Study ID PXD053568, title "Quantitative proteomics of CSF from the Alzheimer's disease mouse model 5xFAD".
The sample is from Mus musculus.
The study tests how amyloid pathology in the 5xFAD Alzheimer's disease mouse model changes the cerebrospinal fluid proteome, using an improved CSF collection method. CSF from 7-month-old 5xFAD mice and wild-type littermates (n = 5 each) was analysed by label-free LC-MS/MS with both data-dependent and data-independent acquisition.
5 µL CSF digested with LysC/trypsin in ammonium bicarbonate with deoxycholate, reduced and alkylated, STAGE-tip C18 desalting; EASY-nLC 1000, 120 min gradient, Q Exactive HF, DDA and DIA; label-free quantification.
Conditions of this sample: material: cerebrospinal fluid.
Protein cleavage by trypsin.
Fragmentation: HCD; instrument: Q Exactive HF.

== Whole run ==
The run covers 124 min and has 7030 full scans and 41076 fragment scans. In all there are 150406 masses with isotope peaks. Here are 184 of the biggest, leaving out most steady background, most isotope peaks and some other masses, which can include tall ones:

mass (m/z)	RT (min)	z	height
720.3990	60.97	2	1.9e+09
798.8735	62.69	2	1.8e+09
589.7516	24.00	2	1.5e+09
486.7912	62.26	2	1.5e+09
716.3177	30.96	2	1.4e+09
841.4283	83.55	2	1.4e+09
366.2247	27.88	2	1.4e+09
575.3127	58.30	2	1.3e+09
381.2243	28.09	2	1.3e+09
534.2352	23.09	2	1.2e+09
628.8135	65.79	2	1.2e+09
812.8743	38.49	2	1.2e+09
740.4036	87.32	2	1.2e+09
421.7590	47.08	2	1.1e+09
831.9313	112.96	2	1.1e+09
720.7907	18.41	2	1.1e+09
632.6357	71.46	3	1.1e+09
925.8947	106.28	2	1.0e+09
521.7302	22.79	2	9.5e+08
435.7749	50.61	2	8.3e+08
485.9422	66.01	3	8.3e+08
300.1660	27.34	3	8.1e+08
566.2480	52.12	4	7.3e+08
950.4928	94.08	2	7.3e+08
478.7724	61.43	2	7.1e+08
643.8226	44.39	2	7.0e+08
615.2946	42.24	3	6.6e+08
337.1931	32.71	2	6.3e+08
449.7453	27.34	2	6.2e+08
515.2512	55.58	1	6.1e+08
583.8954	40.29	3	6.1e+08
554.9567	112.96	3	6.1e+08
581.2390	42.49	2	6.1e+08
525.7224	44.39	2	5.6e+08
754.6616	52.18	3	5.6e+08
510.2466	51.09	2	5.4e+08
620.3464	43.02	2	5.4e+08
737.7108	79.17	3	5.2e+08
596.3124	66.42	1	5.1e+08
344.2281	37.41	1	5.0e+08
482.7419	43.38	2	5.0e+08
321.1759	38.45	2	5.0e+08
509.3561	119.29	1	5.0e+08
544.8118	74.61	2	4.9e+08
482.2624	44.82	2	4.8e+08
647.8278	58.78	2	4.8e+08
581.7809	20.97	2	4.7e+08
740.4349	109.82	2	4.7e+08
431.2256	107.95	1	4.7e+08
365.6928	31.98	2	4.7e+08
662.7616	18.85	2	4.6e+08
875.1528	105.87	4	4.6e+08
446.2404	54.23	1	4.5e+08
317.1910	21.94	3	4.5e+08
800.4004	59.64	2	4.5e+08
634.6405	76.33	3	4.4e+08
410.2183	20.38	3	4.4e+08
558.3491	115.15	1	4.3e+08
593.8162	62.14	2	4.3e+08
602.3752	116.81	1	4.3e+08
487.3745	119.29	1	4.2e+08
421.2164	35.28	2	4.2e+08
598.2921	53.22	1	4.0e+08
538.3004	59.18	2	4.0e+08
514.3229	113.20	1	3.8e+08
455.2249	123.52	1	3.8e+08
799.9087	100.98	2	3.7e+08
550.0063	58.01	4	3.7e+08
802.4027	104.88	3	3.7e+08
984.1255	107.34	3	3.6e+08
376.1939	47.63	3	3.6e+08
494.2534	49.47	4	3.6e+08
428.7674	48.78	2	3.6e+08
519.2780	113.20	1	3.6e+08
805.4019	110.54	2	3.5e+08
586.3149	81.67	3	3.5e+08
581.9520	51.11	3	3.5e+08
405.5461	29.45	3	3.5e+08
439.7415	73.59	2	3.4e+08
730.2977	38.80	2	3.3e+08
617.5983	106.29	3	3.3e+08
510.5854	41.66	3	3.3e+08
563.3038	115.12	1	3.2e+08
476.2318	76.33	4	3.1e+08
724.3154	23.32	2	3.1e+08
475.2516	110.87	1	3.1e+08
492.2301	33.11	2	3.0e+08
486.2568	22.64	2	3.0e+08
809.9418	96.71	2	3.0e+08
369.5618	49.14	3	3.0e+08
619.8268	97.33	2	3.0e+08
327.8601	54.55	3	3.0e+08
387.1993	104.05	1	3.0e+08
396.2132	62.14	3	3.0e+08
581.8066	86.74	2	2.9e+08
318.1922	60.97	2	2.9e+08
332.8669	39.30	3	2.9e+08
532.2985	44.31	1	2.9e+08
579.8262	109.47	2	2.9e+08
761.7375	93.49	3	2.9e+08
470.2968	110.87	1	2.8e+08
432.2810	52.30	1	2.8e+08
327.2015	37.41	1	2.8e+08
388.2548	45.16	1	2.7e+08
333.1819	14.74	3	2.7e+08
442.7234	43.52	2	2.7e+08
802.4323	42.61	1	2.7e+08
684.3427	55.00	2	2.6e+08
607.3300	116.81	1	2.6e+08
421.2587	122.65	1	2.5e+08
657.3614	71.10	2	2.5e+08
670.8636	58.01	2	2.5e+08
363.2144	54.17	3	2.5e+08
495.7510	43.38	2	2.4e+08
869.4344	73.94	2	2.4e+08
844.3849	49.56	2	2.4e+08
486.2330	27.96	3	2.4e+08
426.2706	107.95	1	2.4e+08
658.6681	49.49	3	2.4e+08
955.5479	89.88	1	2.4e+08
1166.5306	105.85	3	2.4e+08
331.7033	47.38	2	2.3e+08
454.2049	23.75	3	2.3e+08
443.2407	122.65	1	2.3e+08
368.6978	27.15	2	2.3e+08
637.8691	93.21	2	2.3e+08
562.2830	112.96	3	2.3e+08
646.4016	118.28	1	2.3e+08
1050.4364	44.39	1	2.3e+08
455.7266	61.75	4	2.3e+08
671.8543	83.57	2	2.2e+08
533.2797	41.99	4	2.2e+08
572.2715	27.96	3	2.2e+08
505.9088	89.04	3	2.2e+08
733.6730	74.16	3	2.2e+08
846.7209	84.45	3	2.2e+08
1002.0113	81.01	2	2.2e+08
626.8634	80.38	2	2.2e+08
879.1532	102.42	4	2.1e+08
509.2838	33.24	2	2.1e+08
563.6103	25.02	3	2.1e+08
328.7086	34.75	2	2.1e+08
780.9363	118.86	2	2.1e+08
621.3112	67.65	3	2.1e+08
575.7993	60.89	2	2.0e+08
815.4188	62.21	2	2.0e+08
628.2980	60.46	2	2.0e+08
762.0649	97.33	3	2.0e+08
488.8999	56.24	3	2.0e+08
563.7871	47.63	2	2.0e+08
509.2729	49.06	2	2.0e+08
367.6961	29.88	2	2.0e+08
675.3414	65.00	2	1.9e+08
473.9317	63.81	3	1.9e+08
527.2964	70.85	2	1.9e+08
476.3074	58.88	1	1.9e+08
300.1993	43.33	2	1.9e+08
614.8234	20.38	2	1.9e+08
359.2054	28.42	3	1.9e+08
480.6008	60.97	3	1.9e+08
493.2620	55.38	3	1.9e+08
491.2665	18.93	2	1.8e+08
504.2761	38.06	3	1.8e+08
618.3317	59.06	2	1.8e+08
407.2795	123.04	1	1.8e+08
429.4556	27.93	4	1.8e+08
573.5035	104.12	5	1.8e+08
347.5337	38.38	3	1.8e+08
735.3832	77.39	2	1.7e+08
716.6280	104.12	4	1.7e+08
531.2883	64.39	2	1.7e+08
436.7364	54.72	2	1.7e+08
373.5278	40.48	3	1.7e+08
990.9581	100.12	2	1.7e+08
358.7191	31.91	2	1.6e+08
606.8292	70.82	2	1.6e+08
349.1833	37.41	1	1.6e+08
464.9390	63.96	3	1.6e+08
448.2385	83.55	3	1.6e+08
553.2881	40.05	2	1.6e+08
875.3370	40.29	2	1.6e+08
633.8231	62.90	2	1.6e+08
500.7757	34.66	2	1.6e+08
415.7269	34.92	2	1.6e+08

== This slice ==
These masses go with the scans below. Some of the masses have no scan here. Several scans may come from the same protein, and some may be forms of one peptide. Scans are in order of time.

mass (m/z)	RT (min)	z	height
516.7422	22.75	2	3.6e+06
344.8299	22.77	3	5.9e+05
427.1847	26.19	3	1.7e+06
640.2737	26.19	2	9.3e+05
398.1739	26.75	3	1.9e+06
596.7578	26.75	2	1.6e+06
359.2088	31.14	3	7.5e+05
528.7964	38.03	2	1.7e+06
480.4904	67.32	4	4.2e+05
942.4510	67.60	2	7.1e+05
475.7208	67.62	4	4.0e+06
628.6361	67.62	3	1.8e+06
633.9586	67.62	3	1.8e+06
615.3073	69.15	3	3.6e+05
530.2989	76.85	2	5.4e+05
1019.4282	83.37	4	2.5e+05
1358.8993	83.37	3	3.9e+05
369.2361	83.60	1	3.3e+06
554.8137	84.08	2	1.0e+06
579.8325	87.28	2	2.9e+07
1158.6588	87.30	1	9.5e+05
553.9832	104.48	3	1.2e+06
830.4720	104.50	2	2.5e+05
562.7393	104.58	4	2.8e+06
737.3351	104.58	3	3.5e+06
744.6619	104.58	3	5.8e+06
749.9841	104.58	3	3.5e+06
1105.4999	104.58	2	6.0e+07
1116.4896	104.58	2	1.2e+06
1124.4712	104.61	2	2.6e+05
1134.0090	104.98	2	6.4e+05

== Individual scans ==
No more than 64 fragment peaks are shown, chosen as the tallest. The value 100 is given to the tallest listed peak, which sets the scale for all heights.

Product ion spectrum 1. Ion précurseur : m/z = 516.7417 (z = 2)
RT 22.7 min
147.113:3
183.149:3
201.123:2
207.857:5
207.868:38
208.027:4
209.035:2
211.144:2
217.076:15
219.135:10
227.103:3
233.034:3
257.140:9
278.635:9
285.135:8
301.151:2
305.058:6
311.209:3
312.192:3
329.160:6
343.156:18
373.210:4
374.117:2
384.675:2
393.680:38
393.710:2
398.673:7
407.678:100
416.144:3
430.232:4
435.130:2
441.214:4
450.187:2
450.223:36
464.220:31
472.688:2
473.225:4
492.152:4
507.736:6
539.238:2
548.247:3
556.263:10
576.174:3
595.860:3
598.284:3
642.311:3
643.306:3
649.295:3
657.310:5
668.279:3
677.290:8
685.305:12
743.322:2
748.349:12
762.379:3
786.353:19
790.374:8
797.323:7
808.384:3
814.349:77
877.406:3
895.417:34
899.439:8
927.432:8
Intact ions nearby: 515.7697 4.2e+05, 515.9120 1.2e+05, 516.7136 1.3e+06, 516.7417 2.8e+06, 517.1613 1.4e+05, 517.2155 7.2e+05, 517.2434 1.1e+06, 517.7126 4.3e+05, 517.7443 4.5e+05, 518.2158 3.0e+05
Fragment ions: {"201.123": "y2-H2O", "219.135": "y2", "257.140": "a2", "278.635": "b4 2+", "285.135": "b2", "343.156": "b5 2+", "374.117": "internal DEE", "398.673": "b6-H2O 2+", "407.678": "b6 2+", "464.220": "b7 2+", "507.736": "precursor-H2O 2+", "539.238": "b4-NH3", "548.247": "internal FRDE", "556.263": "b4", "657.310": "a5", "668.279": "b5-NH3", "685.305": "b5", "748.349": "y6", "786.353": "a6", "797.323": "b6-NH3", "814.349": "b6", "877.406": "y7-H2O", "895.417": "y7", "899.439": "a7", "927.432": "b7"}
Sequence: HFRDEELS (firm)

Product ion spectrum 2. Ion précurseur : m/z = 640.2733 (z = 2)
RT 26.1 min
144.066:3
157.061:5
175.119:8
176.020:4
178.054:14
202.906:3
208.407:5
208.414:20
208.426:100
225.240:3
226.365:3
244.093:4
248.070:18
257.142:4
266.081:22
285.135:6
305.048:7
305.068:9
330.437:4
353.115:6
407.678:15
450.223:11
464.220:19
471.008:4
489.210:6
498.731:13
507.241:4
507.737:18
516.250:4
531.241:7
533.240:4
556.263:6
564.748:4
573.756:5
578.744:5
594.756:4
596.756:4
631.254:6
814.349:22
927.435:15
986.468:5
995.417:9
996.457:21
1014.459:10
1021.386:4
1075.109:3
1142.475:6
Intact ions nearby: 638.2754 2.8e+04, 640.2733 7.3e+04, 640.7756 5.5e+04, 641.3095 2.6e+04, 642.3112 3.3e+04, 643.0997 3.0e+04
Against scan 1, this peptide measures about 247.06 Da heavier. Recurring here: that scan's b2, b4, b6, b6 2+, b7 and b7 2+. Shifted by that mass: scan 1's y6 to 995.417 (y8 here), y7 to 1142.475 (y9 here).
Fragment ions: {"248.070": "y2-H2O", "257.142": "a2", "266.081": "y2", "285.135": "b2", "353.115": "y3", "407.678": "b6 2+", "464.220": "b7 2+", "498.731": "b8-H2O 2+", "507.737": "b8 2+", "556.263": "b4", "578.744": "b9-H2O 2+", "814.349": "b6", "927.435": "b7", "986.468": "a8", "995.417": "y8", "996.457": "b8-H2O", "1014.459": "b8", "1142.475": "y9"}
Sequence: HFRDEELSC[Carbamidomethyl]S (firm)

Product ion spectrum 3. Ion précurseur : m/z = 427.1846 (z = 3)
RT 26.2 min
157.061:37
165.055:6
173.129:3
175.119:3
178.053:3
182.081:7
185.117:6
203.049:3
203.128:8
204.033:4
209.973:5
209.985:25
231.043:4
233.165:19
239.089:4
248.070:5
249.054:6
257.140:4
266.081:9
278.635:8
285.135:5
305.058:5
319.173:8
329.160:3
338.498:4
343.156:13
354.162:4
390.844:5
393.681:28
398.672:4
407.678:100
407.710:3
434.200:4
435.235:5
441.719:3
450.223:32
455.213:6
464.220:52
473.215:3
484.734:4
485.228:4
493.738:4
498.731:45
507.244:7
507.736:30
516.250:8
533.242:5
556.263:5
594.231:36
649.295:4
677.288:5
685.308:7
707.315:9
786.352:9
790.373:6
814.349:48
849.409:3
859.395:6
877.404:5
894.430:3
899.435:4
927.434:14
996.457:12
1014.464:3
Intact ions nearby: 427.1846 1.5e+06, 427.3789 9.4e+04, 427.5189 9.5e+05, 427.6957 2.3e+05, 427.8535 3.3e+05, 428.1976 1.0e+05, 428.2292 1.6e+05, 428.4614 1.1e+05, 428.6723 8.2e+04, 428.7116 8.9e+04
Same neutral mass as scan 2, in a different charge state and at about the same time. Recurring here: scan 2's b4, b6, b6 2+, b7, b7 2+, b8, b8 2+ and y2.
Fragment ions: {"248.070": "y2-H2O", "257.140": "a2", "266.081": "y2", "278.635": "b4 2+", "285.135": "b2", "343.156": "b5 2+", "398.672": "b6-H2O 2+", "407.678": "b6 2+", "455.213": "b7-H2O 2+", "464.220": "b7 2+", "498.731": "b8-H2O 2+", "507.736": "b8 2+", "556.263": "b4", "685.308": "b5", "786.352": "a6", "814.349": "b6", "899.435": "a7", "927.434": "b7", "996.457": "b8-H2O", "1014.464": "b8"}
Sequence: HFRDEELSC[Carbamidomethyl]S (firm)

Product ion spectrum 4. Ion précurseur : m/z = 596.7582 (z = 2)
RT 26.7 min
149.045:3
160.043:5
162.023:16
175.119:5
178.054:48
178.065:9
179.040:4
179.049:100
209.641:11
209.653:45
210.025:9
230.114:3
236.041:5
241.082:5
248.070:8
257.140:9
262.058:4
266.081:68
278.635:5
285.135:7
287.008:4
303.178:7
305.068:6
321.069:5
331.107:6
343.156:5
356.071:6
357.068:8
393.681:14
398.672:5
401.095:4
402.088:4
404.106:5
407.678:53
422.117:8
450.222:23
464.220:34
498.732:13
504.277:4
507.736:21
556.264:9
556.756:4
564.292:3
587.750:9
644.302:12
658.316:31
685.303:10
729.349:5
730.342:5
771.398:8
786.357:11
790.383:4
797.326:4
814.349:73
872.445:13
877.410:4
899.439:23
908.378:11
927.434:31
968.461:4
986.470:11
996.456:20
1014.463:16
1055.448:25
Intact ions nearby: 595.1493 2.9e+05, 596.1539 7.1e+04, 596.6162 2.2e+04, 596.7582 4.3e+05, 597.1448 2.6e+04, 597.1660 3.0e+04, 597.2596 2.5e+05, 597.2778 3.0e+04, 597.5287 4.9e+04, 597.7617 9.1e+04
Compared with scan 3, this peptide measures about 87.03 Da lighter. Shared peaks include scan 3's b5, b5 2+, b6, b6 2+, b7, b7 2+, b8 and b8 2+. Moved by the same mass: that scan's y2 to 179.049 (y1 here).
Fragment ions: {"179.049": "y1", "248.070": "y2-H2O", "257.140": "a2", "266.081": "y2", "278.635": "b4 2+", "285.135": "b2", "343.156": "b5 2+", "398.672": "b6-H2O 2+", "407.678": "b6 2+", "464.220": "b7 2+", "498.732": "b8-H2O 2+", "507.736": "b8 2+", "556.264": "b4", "587.750": "precursor-H2O 2+", "685.303": "b5", "786.357": "a6", "797.326": "b6-NH3", "814.349": "b6", "899.439": "a7", "908.378": "y7", "927.434": "b7", "986.470": "a8", "996.456": "b8-H2O", "1014.463": "b8", "1055.448": "y8"}
Sequence: HFRDEELSC[Carbamidomethyl] (firm)

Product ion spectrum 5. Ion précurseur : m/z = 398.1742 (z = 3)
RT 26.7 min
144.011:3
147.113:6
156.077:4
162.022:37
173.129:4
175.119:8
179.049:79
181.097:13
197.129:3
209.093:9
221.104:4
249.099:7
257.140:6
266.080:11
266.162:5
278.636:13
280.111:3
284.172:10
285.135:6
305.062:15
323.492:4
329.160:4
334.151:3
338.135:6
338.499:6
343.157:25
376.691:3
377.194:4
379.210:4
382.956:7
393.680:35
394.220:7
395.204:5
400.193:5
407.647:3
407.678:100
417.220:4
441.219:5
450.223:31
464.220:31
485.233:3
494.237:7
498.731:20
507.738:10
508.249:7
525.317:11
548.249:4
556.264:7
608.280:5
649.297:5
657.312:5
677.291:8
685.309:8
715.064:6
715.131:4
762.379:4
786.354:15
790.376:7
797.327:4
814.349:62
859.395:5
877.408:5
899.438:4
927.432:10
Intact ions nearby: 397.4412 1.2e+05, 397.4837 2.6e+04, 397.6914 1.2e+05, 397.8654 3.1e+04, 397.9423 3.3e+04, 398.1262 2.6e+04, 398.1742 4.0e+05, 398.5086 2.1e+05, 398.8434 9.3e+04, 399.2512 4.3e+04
Same neutral mass as scan 4, in a different charge state and at about the same time. The peaks in common include that scan's b5 2+, b6, b6 2+, b7, b7 2+, b8 2+, y1 and y2.
Fragment ions: {"179.049": "y1", "257.140": "a2", "266.080": "y2", "278.636": "b4 2+", "285.135": "b2", "334.151": "b5-H2O 2+", "343.157": "b5 2+", "407.678": "b6 2+", "464.220": "b7 2+", "498.731": "b8-H2O 2+", "507.738": "b8 2+", "548.249": "internal FRDE", "556.264": "b4", "657.312": "a5", "685.309": "b5", "786.354": "a6", "797.327": "b6-NH3", "814.349": "b6", "899.438": "a7", "927.432": "b7"}
Sequence: HFRDEELSC[Carbamidomethyl] (firm)

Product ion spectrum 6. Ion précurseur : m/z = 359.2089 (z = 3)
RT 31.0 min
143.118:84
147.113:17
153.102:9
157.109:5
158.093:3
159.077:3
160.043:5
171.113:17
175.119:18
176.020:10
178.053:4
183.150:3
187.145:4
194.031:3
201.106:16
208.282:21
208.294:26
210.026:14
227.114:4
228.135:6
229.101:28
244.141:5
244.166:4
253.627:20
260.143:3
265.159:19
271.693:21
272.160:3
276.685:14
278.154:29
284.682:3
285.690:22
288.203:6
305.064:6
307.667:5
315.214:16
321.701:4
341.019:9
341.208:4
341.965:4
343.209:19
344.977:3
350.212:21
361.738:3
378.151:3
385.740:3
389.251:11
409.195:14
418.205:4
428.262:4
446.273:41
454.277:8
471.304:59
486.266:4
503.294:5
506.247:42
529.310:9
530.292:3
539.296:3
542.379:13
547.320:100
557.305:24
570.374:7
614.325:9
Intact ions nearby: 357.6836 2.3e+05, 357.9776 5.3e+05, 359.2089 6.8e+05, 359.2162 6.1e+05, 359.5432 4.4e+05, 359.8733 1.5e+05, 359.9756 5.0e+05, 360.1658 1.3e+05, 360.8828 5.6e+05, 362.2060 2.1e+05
Fragment ions: {"147.113": "y1", "227.114": "b2-NH3", "244.141": "b2", "253.627": "y4 2+", "260.143": "y2-H2O", "276.685": "b5-H2O 2+", "278.154": "y2", "285.690": "b5 2+", "315.214": "a3", "343.209": "b3", "409.195": "y3", "454.277": "b4-NH3", "471.304": "b4", "506.247": "y4", "542.379": "a5", "570.374": "b5"}
Sequence: RSVKVPMMK (firm)

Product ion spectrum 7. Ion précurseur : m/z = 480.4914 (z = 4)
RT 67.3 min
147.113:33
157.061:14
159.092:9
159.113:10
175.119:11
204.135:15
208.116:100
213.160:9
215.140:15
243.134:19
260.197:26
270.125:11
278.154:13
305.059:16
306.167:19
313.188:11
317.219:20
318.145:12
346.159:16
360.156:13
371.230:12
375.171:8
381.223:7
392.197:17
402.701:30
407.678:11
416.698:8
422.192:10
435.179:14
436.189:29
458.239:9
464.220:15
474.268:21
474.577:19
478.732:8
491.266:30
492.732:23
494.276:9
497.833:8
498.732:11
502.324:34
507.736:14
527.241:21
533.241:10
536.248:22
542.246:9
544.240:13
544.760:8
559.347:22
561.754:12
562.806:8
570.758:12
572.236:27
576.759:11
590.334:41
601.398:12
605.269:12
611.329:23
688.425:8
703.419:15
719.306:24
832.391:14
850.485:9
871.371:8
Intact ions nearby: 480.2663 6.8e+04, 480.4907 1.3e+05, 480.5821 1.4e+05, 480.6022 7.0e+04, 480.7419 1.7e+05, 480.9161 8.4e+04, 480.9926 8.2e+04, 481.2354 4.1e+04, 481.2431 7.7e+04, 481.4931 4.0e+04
Fragment ions: {"147.113": "y1", "260.197": "y2", "371.230": "y3-H2O", "436.189": "b6 2+", "492.732": "b7 2+", "502.324": "y4", "527.241": "b8-H2O 2+", "536.248": "b8 2+", "601.398": "y5", "688.425": "y6", "871.371": "b6"}
Sequence: [Carbamidomethyl]-HFRDEELSC[Carbamidomethyl]SVLELK (tentative); H[Carbamidomethyl]FRDEELSC[Carbamidomethyl]SVLELK (speculative)

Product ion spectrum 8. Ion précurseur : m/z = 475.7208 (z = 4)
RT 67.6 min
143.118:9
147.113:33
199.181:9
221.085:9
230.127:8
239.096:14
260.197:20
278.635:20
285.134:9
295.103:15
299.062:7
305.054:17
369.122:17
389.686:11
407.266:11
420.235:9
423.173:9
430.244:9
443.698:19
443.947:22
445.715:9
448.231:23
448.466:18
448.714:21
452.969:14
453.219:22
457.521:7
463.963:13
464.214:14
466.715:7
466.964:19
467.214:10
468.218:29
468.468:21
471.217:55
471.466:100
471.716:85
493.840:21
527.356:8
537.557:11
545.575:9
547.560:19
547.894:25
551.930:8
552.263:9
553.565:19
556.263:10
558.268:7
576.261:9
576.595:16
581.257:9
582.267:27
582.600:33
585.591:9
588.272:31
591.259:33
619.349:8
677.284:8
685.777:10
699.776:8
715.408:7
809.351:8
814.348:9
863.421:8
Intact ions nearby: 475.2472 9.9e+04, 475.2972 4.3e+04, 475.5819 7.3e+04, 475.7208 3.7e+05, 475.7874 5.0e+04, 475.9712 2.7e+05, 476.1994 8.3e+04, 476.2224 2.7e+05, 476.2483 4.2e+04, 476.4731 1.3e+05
Compared with scan 2, this peptide measures about 620.32 Da heavier. Recurring here: that scan's b2, b4 and b6.
Fragment ions: {"147.113": "y1", "260.197": "y2", "278.635": "b4 2+", "285.134": "b2", "471.217": "precursor-H2O 4+", "471.466": "precursor-NH3 4+", "471.716": "precursor-NH3 4+ isotope", "547.560": "b13 3+", "547.894": "b13 3+ isotope", "556.263": "b4", "588.272": "y14 3+", "814.348": "b6"}
Sequence: HFRDEELSC[Carbamidomethyl]SVLELK and a calcium ion in place of two protons (+37.947 Da), position not fixed by the fragments (good)

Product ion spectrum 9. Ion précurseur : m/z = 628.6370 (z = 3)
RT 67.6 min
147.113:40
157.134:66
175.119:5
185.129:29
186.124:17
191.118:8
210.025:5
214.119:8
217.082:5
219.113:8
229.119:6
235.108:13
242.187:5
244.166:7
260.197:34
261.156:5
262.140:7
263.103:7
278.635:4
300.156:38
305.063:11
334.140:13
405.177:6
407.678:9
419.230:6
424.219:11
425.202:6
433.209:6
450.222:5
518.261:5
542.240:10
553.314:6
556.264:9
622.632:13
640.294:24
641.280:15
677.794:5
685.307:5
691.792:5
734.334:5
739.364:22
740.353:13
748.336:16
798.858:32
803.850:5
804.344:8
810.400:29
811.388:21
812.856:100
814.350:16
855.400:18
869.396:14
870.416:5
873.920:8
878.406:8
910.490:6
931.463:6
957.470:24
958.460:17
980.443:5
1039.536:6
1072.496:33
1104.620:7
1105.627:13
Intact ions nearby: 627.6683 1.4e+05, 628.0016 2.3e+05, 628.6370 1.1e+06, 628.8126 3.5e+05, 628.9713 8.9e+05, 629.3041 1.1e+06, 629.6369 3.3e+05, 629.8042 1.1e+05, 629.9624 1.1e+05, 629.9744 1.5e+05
Fragment ions: no assignments
Sequence: no peptide assigned

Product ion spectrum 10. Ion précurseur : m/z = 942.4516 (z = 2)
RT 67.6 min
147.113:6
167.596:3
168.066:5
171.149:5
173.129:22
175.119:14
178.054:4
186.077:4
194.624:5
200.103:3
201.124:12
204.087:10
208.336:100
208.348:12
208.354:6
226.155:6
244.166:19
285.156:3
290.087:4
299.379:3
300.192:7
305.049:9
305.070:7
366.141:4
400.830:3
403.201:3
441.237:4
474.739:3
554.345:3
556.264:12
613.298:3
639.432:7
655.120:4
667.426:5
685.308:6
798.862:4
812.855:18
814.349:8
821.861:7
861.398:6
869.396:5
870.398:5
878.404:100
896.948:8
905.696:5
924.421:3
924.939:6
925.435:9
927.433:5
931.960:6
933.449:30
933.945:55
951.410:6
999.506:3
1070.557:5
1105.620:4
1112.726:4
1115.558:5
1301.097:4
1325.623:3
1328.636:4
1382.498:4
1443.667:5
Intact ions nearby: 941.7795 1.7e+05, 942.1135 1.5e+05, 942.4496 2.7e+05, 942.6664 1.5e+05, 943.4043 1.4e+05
Compared with scan 8, the neutral mass is about 15.97 Da lighter. The peaks in common include scan 8's b4, b6 and y1.
Fragment ions: {"147.113": "y1", "300.192": "internal SVL", "441.237": "b3", "556.264": "b4", "685.308": "b5", "812.855": "b13 2+", "814.349": "b6", "869.396": "b14 2+", "927.433": "b7", "933.449": "precursor-H2O 2+", "933.945": "precursor-NH3 2+", "1070.557": "y9", "1328.636": "y11", "1443.667": "y12"}
Sequence: HFRDEELSC[Carbamidomethyl]SVLELK with a sodium ion in place of a proton (+21.982 Da) (unlocalised) (good)

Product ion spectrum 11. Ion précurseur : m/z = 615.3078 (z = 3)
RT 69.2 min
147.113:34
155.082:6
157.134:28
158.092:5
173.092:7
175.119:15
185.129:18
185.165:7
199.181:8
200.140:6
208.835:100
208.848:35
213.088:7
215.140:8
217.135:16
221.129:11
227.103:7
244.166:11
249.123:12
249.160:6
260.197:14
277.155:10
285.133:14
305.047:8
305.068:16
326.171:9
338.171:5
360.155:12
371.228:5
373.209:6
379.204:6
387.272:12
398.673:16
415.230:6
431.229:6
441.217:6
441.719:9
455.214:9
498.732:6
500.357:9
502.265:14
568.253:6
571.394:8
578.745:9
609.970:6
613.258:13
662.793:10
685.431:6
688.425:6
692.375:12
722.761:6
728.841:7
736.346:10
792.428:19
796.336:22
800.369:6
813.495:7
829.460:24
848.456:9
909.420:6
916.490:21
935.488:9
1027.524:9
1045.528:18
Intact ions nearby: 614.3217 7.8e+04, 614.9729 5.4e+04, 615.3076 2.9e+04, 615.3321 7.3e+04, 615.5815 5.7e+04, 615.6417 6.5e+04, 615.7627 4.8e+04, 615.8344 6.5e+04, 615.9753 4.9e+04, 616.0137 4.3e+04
Fragment ions: {"147.113": "y1", "260.197": "y2", "285.133": "b2", "371.228": "y3-H2O", "398.673": "b6 2+", "455.214": "b7 2+", "498.732": "b8 2+", "578.745": "b9 2+", "613.258": "b10-H2O 2+", "662.793": "b11-H2O 2+", "688.425": "y6", "796.336": "b6", "848.456": "y7", "909.420": "b7", "935.488": "y8"}
Sequence: HFRD[Dehydrated]EELSC[Carbamidomethyl]SVLELK (tentative); HFRDE[Dehydrated]ELSC[Carbamidomethyl]SVLELK (speculative); HFRDEE[Dehydrated]LSC[Carbamidomethyl]SVLELK (speculative)

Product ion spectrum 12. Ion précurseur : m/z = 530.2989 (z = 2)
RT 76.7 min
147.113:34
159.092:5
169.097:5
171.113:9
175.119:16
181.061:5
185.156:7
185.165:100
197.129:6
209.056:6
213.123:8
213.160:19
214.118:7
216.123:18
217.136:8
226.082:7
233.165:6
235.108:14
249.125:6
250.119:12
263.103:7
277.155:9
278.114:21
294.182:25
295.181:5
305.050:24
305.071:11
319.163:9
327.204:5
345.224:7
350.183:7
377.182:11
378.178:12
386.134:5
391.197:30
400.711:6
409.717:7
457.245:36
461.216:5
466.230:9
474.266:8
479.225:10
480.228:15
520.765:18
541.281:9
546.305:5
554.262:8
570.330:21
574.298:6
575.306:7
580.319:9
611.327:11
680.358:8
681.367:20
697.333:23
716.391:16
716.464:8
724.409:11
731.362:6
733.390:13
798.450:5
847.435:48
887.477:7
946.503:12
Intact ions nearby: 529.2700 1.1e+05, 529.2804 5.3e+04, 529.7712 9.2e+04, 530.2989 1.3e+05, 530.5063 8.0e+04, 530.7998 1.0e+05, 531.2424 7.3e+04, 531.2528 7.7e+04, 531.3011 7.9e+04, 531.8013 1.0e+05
Fragment ions: {"147.113": "y1", "185.165": "a2", "213.160": "b2", "277.155": "y2-NH3", "294.182": "y2", "327.204": "b3", "377.182": "internal VNY", "391.197": "internal NYI", "457.245": "y3", "554.262": "internal NYIY", "570.330": "y4", "733.390": "y5", "847.435": "y6", "946.503": "y7"}
Sequence: LVNYIYFK (firm)

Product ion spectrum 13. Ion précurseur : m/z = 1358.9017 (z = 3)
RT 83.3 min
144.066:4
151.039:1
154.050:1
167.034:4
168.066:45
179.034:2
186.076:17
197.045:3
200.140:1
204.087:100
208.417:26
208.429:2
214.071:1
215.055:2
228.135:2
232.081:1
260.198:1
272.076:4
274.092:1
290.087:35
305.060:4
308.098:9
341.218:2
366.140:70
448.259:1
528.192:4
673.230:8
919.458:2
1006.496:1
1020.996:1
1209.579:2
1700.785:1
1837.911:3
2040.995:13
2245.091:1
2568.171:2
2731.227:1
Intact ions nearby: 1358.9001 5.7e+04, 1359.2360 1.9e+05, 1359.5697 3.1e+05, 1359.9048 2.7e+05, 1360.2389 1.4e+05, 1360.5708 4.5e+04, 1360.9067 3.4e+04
Fragment ions: {"144.066": "ox HexNAc fragment", "168.066": "ox HexNAc-2H2O", "186.076": "ox HexNAc-H2O", "200.140": "a2", "204.087": "ox HexNAc", "228.135": "b2", "260.198": "y2", "290.087": "ox NeuGc-H2O", "308.098": "ox NeuGc", "341.218": "b3", "366.140": "ox HexHexNAc", "448.259": "y4", "528.192": "ox Hex2HexNAc", "919.458": "b8", "1006.496": "y9", "1020.996": "Y1 2+", "1837.911": "Y0", "2040.995": "Y1", "2568.171": "Y4"}
Sequence: NLINDYVSN[Glycan:HexNAc4Hex5NeuGc2]QTQGMIK (good)

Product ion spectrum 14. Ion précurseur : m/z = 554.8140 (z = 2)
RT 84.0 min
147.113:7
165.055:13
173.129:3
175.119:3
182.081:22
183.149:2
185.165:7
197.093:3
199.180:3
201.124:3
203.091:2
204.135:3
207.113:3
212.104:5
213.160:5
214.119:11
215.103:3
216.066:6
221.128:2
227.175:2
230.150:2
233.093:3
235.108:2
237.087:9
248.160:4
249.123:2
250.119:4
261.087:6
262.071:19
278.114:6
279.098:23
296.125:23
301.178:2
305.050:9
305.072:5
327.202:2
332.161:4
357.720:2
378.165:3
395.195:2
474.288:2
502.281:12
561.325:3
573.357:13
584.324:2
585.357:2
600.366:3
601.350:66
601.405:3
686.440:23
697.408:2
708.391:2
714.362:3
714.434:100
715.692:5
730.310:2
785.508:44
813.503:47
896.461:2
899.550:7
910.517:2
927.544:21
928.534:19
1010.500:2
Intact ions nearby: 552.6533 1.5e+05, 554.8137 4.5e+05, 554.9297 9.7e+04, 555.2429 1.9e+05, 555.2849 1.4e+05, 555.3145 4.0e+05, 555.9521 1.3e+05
Fragment ions: {"182.081": "y1", "185.165": "internal VL-CO", "213.160": "internal VL", "214.119": "internal VN", "278.114": "y2-H2O", "279.098": "y2-NH3", "296.125": "y2", "301.178": "b5 2+", "327.202": "internal LVN", "357.720": "b6 2+", "378.165": "y3-NH3", "395.195": "y3", "474.288": "a4", "502.281": "b4", "573.357": "a5", "584.324": "b5-NH3", "601.350": "b5", "686.440": "a6", "697.408": "b6-NH3", "714.434": "b6", "785.508": "a7", "813.503": "b7", "899.550": "a8", "910.517": "b8-NH3", "927.544": "b8"}
Sequence: RTLMVLVNY (firm)

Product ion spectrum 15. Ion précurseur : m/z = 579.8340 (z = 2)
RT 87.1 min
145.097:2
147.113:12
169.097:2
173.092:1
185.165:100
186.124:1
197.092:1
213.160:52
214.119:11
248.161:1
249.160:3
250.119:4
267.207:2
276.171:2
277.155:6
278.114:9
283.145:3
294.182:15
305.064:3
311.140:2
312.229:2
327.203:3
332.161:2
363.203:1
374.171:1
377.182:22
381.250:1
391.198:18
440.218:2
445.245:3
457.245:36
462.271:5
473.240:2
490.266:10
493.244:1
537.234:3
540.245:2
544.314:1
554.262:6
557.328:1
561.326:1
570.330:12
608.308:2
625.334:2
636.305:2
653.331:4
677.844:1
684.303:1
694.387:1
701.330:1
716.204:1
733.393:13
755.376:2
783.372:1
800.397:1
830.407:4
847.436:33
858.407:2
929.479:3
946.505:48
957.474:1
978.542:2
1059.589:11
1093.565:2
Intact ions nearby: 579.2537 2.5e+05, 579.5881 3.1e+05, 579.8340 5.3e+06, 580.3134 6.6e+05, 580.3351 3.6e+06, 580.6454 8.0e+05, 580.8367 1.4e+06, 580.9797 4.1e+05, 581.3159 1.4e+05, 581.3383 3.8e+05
Compared with scan 12, this peptide measures about 99.07 Da heavier. The peaks in common include that scan's y1, y2, y3, y4, y5, y6 and y7. Shifted by that mass: that scan's b2 to 312.229 (b3 here).
Fragment ions: {"147.113": "y1", "185.165": "a2", "186.124": "internal VN-CO", "213.160": "b2", "214.119": "internal VN", "250.119": "internal NY-CO", "276.171": "y2-H2O", "277.155": "y2-NH3", "278.114": "internal NY", "283.145": "internal YF-CO", "294.182": "y2", "311.140": "internal YF", "312.229": "b3", "327.203": "internal LVN", "377.182": "internal VNY", "391.198": "internal NYI", "440.218": "y3-NH3", "457.245": "y3", "490.266": "internal LVNY", "554.262": "internal NYIY", "570.330": "y4", "733.393": "y5", "830.407": "y6-NH3", "847.436": "y6", "929.479": "y7-NH3", "946.505": "y7", "1059.589": "y8"}
Sequence: VLVNYIYFK (firm)

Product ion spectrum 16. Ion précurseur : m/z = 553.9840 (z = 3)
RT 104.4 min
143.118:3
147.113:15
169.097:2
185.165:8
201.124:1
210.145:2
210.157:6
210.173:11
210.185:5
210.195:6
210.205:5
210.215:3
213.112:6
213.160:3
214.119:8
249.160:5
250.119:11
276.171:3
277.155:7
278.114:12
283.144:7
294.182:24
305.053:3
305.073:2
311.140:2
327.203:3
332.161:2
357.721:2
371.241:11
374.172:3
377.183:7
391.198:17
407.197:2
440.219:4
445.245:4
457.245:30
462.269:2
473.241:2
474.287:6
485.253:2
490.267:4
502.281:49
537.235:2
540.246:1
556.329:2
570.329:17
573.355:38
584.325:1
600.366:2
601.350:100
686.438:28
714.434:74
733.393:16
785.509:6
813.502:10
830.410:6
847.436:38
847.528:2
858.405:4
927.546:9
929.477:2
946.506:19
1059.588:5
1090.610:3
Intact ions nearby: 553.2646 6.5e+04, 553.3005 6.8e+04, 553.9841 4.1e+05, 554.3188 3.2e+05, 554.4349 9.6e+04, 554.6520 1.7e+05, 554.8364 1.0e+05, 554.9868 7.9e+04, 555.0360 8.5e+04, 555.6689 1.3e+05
Relative to scan 15, this peptide measures about 501.28 Da heavier. Shared peaks include scan 15's y1, y2, y3, y4, y5, y6, y7 and y8. Shifted by that mass: that scan's b2 to 714.434 (b6 here), b3 to 813.502 (b7 here).
Fragment ions: {"147.113": "y1", "185.165": "internal VL-CO", "213.160": "internal VL", "214.119": "internal VN", "250.119": "internal NY-CO", "276.171": "y2-H2O", "277.155": "y2-NH3", "278.114": "internal NY", "283.144": "internal YF-CO", "294.182": "y2", "311.140": "internal YF", "327.203": "internal LVN", "357.721": "b6 2+", "371.241": "b3", "377.183": "internal VNY", "391.198": "internal NYI", "440.219": "y3-NH3", "457.245": "y3", "474.287": "a4", "485.253": "b4-NH3", "490.267": "internal LVNY", "502.281": "b4", "570.329": "y4", "573.355": "a5", "584.325": "b5-NH3", "601.350": "b5", "686.438": "a6", "714.434": "b6", "733.393": "y5", "785.509": "a7", "813.502": "b7", "830.410": "y6-NH3", "847.436": "y6", "927.546": "b8", "929.477": "y7-NH3", "946.506": "y7", "1059.588": "y8", "1090.610": "b9"}
Sequence: RTLMVLVNYIYFK (firm)

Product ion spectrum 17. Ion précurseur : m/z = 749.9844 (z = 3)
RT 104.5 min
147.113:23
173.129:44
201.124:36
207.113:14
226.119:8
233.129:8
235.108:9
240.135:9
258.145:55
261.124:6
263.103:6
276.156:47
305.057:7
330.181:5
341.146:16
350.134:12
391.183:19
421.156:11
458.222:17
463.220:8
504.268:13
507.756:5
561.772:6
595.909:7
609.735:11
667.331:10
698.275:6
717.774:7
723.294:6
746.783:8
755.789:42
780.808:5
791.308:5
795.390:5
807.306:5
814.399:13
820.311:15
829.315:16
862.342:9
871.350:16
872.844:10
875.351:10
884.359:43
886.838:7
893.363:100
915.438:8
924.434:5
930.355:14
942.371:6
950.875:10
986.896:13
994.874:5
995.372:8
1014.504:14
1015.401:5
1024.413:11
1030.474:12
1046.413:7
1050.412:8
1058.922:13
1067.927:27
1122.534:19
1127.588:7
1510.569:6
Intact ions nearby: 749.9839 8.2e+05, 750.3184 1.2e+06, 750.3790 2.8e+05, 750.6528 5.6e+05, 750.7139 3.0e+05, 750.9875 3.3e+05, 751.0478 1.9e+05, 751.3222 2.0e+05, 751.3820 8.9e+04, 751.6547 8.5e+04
Fragment ions: {"147.113": "y1", "173.129": "a2", "201.124": "b2", "207.113": "internal SF-CO", "226.119": "internal PQ", "235.108": "internal SF", "258.145": "y2-H2O", "263.103": "internal FD", "276.156": "y2", "330.181": "b3-H2O", "341.146": "internal DPQ", "350.134": "internal SFD", "391.183": "y3", "463.220": "b4", "504.268": "y4", "667.331": "y5", "780.808": "y12 2+", "814.399": "y6", "884.359": "y14-H2O 2+", "893.363": "y14 2+", "950.875": "y15 2+", "1015.401": "y16-H2O 2+", "1024.413": "y16 2+", "1030.474": "y8", "1058.922": "y17-H2O 2+", "1067.927": "y17 2+"}
Sequence: ISFDPQDTFESEFYLDEK plus a potassium ion in place of a proton (+37.956 Da), site not determined (good)

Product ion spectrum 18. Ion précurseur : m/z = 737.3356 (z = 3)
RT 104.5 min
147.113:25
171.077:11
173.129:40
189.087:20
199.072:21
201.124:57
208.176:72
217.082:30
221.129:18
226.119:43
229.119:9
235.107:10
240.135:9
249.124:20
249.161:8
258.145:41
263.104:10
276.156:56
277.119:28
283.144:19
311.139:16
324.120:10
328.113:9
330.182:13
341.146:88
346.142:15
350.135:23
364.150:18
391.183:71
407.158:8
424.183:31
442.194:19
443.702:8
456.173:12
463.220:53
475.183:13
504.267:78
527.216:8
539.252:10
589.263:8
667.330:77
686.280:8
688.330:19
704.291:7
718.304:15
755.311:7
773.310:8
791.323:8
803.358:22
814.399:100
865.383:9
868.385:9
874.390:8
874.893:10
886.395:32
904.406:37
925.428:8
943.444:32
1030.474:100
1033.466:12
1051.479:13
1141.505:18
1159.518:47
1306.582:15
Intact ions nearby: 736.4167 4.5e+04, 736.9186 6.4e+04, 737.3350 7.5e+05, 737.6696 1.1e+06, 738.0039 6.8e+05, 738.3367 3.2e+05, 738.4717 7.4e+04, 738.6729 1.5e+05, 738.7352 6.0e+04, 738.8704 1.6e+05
Compared with scan 17, the neutral mass is about 37.95 Da lighter. Shared peaks include that scan's b4, y1, y2, y3, y4, y5, y6 and y8. Moved by the same mass, divided by the ion's charge: that scan's y14 2+ to 874.390.
Fragment ions: {"147.113": "y1", "173.129": "a2", "189.087": "internal DT-CO", "199.072": "internal DT-H2O", "201.124": "b2", "217.082": "internal DT", "221.129": "internal TF-CO", "226.119": "internal PQ", "229.119": "internal LD", "235.107": "internal SF", "249.124": "internal TF", "258.145": "y2-H2O", "263.104": "internal FD", "276.156": "y2", "277.119": "internal FE", "283.144": "internal FY-CO", "311.139": "internal FY", "330.182": "b3-H2O", "341.146": "internal DPQ", "346.142": "internal DTF-H2O", "350.135": "internal SFD", "364.150": "internal DTF", "391.183": "y3", "442.194": "internal PQDT", "456.173": "internal DPQD", "463.220": "b4", "504.267": "y4", "527.216": "internal SEFY", "539.252": "internal FYLD", "589.263": "internal PQDTF", "667.330": "y5", "688.330": "b6", "718.304": "internal PQDTFE", "803.358": "b7", "814.399": "y6", "865.383": "y14-H2O 2+", "874.390": "y14 2+", "874.893": "y14 2+ isotope", "886.395": "b8-H2O", "904.406": "b8", "925.428": "y7-H2O", "943.444": "y7", "1030.474": "y8", "1033.466": "b9-H2O", "1051.479": "b9", "1141.505": "y9-H2O", "1159.518": "y9", "1306.582": "y10"}
Sequence: ISFDPQDTFESEFYLDEK (firm)

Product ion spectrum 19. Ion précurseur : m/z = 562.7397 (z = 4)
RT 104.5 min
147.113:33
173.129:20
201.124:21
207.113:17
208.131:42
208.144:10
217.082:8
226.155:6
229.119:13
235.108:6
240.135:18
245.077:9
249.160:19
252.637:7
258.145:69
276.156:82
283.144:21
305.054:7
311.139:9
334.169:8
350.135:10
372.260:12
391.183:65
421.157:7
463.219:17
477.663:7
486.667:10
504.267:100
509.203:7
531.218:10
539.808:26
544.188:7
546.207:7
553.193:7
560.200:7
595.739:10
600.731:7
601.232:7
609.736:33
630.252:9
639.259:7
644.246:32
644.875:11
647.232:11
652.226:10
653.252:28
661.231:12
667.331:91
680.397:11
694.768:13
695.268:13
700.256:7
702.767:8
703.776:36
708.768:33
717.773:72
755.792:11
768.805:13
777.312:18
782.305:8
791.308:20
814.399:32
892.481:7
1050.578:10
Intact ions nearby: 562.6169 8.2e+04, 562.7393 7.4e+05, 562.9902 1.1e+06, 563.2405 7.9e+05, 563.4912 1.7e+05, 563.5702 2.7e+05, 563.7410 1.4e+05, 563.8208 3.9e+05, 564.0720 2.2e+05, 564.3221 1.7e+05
Fragment ions: {"147.113": "y1", "173.129": "a2", "201.124": "b2", "207.113": "internal SF-CO", "217.082": "internal ES", "229.119": "internal LD", "235.108": "internal SF", "245.077": "internal DE", "252.637": "y4 2+", "258.145": "y2-H2O", "276.156": "y2", "283.144": "internal FY-CO", "311.139": "internal FY", "334.169": "y5 2+", "350.135": "internal SFD", "391.183": "y3", "463.219": "b4", "504.267": "y4", "667.331": "y5", "814.399": "y6"}
Sequence: ISFDPQDTFESEFYLDEK plus a calcium ion in place of two protons (+37.947 Da), site not determined (tentative)

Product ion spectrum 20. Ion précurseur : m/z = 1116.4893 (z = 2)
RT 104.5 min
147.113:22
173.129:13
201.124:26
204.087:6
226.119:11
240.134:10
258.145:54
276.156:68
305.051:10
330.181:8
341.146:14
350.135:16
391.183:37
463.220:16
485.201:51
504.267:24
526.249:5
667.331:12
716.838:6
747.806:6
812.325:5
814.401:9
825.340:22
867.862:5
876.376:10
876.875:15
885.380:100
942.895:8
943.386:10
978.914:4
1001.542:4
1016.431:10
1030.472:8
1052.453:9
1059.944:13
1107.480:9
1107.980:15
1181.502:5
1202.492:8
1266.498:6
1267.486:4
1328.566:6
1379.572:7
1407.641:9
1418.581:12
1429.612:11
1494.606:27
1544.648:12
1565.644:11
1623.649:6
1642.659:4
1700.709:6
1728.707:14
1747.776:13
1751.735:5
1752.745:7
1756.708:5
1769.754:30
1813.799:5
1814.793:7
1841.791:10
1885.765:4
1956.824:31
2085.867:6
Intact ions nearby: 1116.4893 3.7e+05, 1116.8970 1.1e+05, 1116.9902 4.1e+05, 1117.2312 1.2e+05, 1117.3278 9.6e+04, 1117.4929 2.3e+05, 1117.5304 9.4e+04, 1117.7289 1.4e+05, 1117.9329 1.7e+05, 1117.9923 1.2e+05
Relative to scan 18, this peptide measures about 21.98 Da heavier. Shared peaks include that scan's b2, b4, y1, y2, y3, y4, y5 and y6. Moved by the same mass, divided by the ion's charge: that scan's y8 to 1052.453, y9 to 1181.502, y10 to 1328.566, y14 2+ to 885.380.
Fragment ions: {"147.113": "y1", "173.129": "a2", "201.124": "b2", "226.119": "internal PQ", "258.145": "y2-H2O", "276.156": "y2", "330.181": "b3-H2O", "341.146": "internal DPQ", "350.135": "internal SFD", "391.183": "y3", "463.220": "b4", "504.267": "y4", "667.331": "y5", "814.401": "y6", "876.376": "y14-H2O 2+", "876.875": "y14-NH3 2+", "885.380": "y14 2+", "942.895": "y15 2+", "1016.431": "y16 2+", "1052.453": "y8", "1059.944": "y17 2+", "1107.480": "precursor-H2O 2+", "1107.980": "precursor-NH3 2+", "1181.502": "y9", "1328.566": "y10", "1418.581": "b12", "1429.612": "y11", "1544.648": "y12", "1565.644": "b13", "1700.709": "a14", "1728.707": "b14", "1751.735": "y14-H2O", "1752.745": "y14-H2O isotope", "1769.754": "y14", "1813.799": "a15", "1814.793": "a15 isotope", "1841.791": "b15", "1956.824": "b16", "2085.867": "b17"}
Sequence: ISFDPQDTFESEFYLDEK + a sodium ion in place of a proton (+21.982 Da) (site open) (good)

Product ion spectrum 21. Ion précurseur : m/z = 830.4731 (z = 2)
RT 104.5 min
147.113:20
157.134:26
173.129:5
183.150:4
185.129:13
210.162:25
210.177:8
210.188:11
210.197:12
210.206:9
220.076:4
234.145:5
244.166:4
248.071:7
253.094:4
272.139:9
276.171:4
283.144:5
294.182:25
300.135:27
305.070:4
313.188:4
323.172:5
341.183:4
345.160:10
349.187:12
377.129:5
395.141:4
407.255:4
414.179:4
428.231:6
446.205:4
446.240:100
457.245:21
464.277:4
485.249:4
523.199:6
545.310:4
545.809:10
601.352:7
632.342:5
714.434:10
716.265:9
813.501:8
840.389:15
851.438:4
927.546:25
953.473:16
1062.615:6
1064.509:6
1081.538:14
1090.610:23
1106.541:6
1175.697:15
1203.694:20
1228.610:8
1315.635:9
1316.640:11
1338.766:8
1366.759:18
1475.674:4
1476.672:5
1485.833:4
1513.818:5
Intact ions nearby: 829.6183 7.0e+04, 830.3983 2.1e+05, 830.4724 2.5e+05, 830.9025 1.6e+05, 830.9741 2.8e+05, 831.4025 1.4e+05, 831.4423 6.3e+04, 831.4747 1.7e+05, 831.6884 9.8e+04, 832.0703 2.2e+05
Same neutral mass as scan 16, in a different charge state and at about the same time. Shared peaks include scan 16's b5, b6, b7, b8, b9, y1, y2 and y3.
Fragment ions: {"147.113": "y1", "276.171": "y2-H2O", "294.182": "y2", "407.255": "b7 2+", "457.245": "y3", "464.277": "b8 2+", "545.809": "b9 2+", "601.352": "b5", "714.434": "b6", "813.501": "b7", "927.546": "b8", "1062.615": "a9", "1090.610": "b9", "1175.697": "a10", "1203.694": "b10", "1338.766": "a11", "1366.759": "b11", "1485.833": "y12-H2O", "1513.818": "b12"}
Sequence: RTLMVLVNYIYFK (firm)

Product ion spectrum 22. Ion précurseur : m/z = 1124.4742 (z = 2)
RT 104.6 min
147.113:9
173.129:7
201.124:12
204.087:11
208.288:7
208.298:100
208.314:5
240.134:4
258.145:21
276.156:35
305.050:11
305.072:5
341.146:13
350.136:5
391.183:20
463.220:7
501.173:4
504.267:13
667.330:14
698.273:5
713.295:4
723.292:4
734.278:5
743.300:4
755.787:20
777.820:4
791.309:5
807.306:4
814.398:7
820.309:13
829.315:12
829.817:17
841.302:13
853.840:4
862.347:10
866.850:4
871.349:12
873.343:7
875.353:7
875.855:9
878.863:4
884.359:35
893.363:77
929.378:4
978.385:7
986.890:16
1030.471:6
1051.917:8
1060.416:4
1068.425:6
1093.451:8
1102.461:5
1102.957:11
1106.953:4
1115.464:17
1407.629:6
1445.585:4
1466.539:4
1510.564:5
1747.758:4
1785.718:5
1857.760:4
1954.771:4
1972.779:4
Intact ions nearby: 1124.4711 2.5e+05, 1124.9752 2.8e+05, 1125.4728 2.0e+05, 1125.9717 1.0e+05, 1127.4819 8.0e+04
The same neutral mass as scan 17, at another charge and at about the same time. Shared peaks include that scan's y1, y2, y3, y4, y5, y6, y8 and y14 2+.
Fragment ions: {"147.113": "y1", "173.129": "a2", "201.124": "b2", "258.145": "y2-H2O", "276.156": "y2", "341.146": "internal DPQ", "350.136": "internal SFD", "391.183": "y3", "463.220": "b4", "504.267": "y4", "667.330": "y5", "814.398": "y6", "884.359": "y14-H2O 2+", "893.363": "y14 2+", "1030.471": "y8", "1115.464": "precursor-H2O 2+", "1407.629": "y11", "1785.718": "y14", "1857.760": "b15", "1954.771": "b16-H2O", "1972.779": "b16"}
Sequence: ISFDPQDTFESEFYLDEK and a potassium ion in place of a proton (+37.956 Da), position not fixed by the fragments (good)

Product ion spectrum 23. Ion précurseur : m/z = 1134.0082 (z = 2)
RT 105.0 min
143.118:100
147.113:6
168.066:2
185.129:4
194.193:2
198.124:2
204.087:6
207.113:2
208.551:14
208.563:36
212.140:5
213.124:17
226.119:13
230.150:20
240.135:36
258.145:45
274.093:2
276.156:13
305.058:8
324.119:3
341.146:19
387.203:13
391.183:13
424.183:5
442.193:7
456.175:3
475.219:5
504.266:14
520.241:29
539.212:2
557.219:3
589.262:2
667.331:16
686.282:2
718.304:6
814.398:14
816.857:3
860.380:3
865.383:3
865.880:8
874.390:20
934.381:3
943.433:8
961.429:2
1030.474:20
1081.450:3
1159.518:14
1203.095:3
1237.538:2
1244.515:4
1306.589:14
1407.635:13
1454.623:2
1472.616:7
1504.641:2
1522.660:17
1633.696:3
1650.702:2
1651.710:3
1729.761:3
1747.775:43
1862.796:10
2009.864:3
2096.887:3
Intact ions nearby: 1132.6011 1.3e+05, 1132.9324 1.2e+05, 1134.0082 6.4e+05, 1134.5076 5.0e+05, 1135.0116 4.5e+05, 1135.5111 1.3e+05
Relative to scan 18, this peptide measures about 57.02 Da heavier. Shared peaks include scan 18's y4, y5, y6, y7, y8, y9, y10 and y14 2+. Moved by the same mass: that scan's b2 to 258.145, b4 to 520.241, b7 to 860.380, b8 to 961.429.
Fragment ions: {"143.118": "a1", "147.113": "y1", "198.124": "internal PQ-CO", "226.119": "internal PQ", "230.150": "a2", "240.135": "b2-H2O", "258.145": "b2", "276.156": "y2", "341.146": "internal DPQ", "387.203": "b3-H2O", "391.183": "y3", "442.193": "internal PQDT", "456.175": "internal DPQD", "504.266": "y4", "520.241": "b4", "589.262": "internal PQDTF", "667.331": "y5", "718.304": "internal PQDTFE", "814.398": "y6", "816.857": "y13-H2O 2+", "860.380": "b7", "865.383": "y14-H2O 2+", "865.880": "y14-NH3 2+", "874.390": "y14 2+", "943.433": "y7", "961.429": "b8", "1030.474": "y8", "1159.518": "y9", "1237.538": "b10", "1306.589": "y10", "1407.635": "y11", "1504.641": "y12-H2O", "1522.660": "y12", "1633.696": "y13-NH3", "1729.761": "y14-H2O", "1747.775": "y14", "1862.796": "y15", "2009.864": "y16", "2096.887": "y17"}
Sequence: [Carbamidomethyl]-ISFDPQDTFESEFYLDEK (good)

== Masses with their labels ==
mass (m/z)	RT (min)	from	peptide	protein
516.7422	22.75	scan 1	HFRDEELS	Serpina3k (or a close relative)
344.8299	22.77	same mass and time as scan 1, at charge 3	HFRDEELS	Serpina3k (or a close relative)
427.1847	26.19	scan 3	HFRDEELSC[Carbamidomethyl]S	Serpina3k (or a close relative)
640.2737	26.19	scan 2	HFRDEELSC[Carbamidomethyl]S	Serpina3k (or a close relative)
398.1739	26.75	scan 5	HFRDEELSC[Carbamidomethyl]	Serpina3k (or a close relative)
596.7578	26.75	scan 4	HFRDEELSC[Carbamidomethyl]	Serpina3k (or a close relative)
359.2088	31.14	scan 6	RSVKVPMMK	Serpina3k (or a close relative)
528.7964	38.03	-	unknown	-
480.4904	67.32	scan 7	[Carbamidomethyl]-HFRDEELSC[Carbamidomethyl]SVLELK (only a guess)	Serpina3k (or a close relative), if the peptide is right
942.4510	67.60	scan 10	HFRDEELSC[Carbamidomethyl]SVLELK and a sodium ion in place of a proton (+21.982 Da), position not fixed by the fragments	Serpina3k (or a close relative)
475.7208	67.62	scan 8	HFRDEELSC[Carbamidomethyl]SVLELK with a calcium ion in place of two protons (+37.947 Da) (unlocalised)	Serpina3k (or a close relative)
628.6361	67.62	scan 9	unknown	-
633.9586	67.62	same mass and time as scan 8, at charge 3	HFRDEELSC[Carbamidomethyl]SVLELK + a calcium ion in place of two protons (+37.947 Da) (site open)	Serpina3k (or a close relative)
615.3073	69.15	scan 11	HFRD[Dehydrated]EELSC[Carbamidomethyl]SVLELK (site uncertain)	Serpina3k (or a close relative)
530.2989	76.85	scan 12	LVNYIYFK	Serpina3k (or a close relative)
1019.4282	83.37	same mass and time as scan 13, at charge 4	NLINDYVSN[Glycan:HexNAc4Hex5NeuGc2]QTQGMIK	Serpina3k
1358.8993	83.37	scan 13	NLINDYVSN[Glycan:HexNAc4Hex5NeuGc2]QTQGMIK	Serpina3k
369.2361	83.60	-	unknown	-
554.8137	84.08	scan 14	RTLMVLVNY	Serpina3k (or a close relative)
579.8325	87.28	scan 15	VLVNYIYFK	Serpina3k (or a close relative)
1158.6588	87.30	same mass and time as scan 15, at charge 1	VLVNYIYFK	Serpina3k (or a close relative)
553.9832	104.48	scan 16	RTLMVLVNYIYFK	Serpina3k (or a close relative)
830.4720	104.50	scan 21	RTLMVLVNYIYFK	Serpina3k (or a close relative)
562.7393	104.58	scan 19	ISFDPQDTFESEFYLDEK, carrying a calcium ion in place of two protons (+37.947 Da) at an undetermined site (only a guess)	Serpina3k (or a close relative), if the peptide is right
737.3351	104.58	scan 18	ISFDPQDTFESEFYLDEK	Serpina3k (or a close relative)
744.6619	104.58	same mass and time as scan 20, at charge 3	ISFDPQDTFESEFYLDEK, carrying a sodium ion in place of a proton (+21.982 Da) at an undetermined site	Serpina3k (or a close relative)
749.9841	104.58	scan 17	ISFDPQDTFESEFYLDEK, carrying a potassium ion in place of a proton (+37.956 Da) at an undetermined site	Serpina3k (or a close relative)
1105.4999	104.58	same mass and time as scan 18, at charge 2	ISFDPQDTFESEFYLDEK	Serpina3k (or a close relative)
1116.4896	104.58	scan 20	ISFDPQDTFESEFYLDEK plus a sodium ion in place of a proton (+21.982 Da), site not determined	Serpina3k (or a close relative)
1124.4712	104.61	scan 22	ISFDPQDTFESEFYLDEK + a potassium ion in place of a proton (+37.956 Da) (site open)	Serpina3k (or a close relative)
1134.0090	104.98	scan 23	[Carbamidomethyl]-ISFDPQDTFESEFYLDEK	Serpina3k (or a close relative)

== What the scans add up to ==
- Scans 1, 2, 3, 4, 5, 6, 8, 10, 11, 12, 13, 14, 15, 16, 17, 18, 20, 21, 22 and 23: 11 peptides of Serine protease inhibitor A3K (Serpina3k, P07759). These scans cover residues 177-192, 201-213, 218-244 and 252-266 of its 418 residues. 10 of the peptides could also come from a close relative. Scans 7 and 19 may belong here too.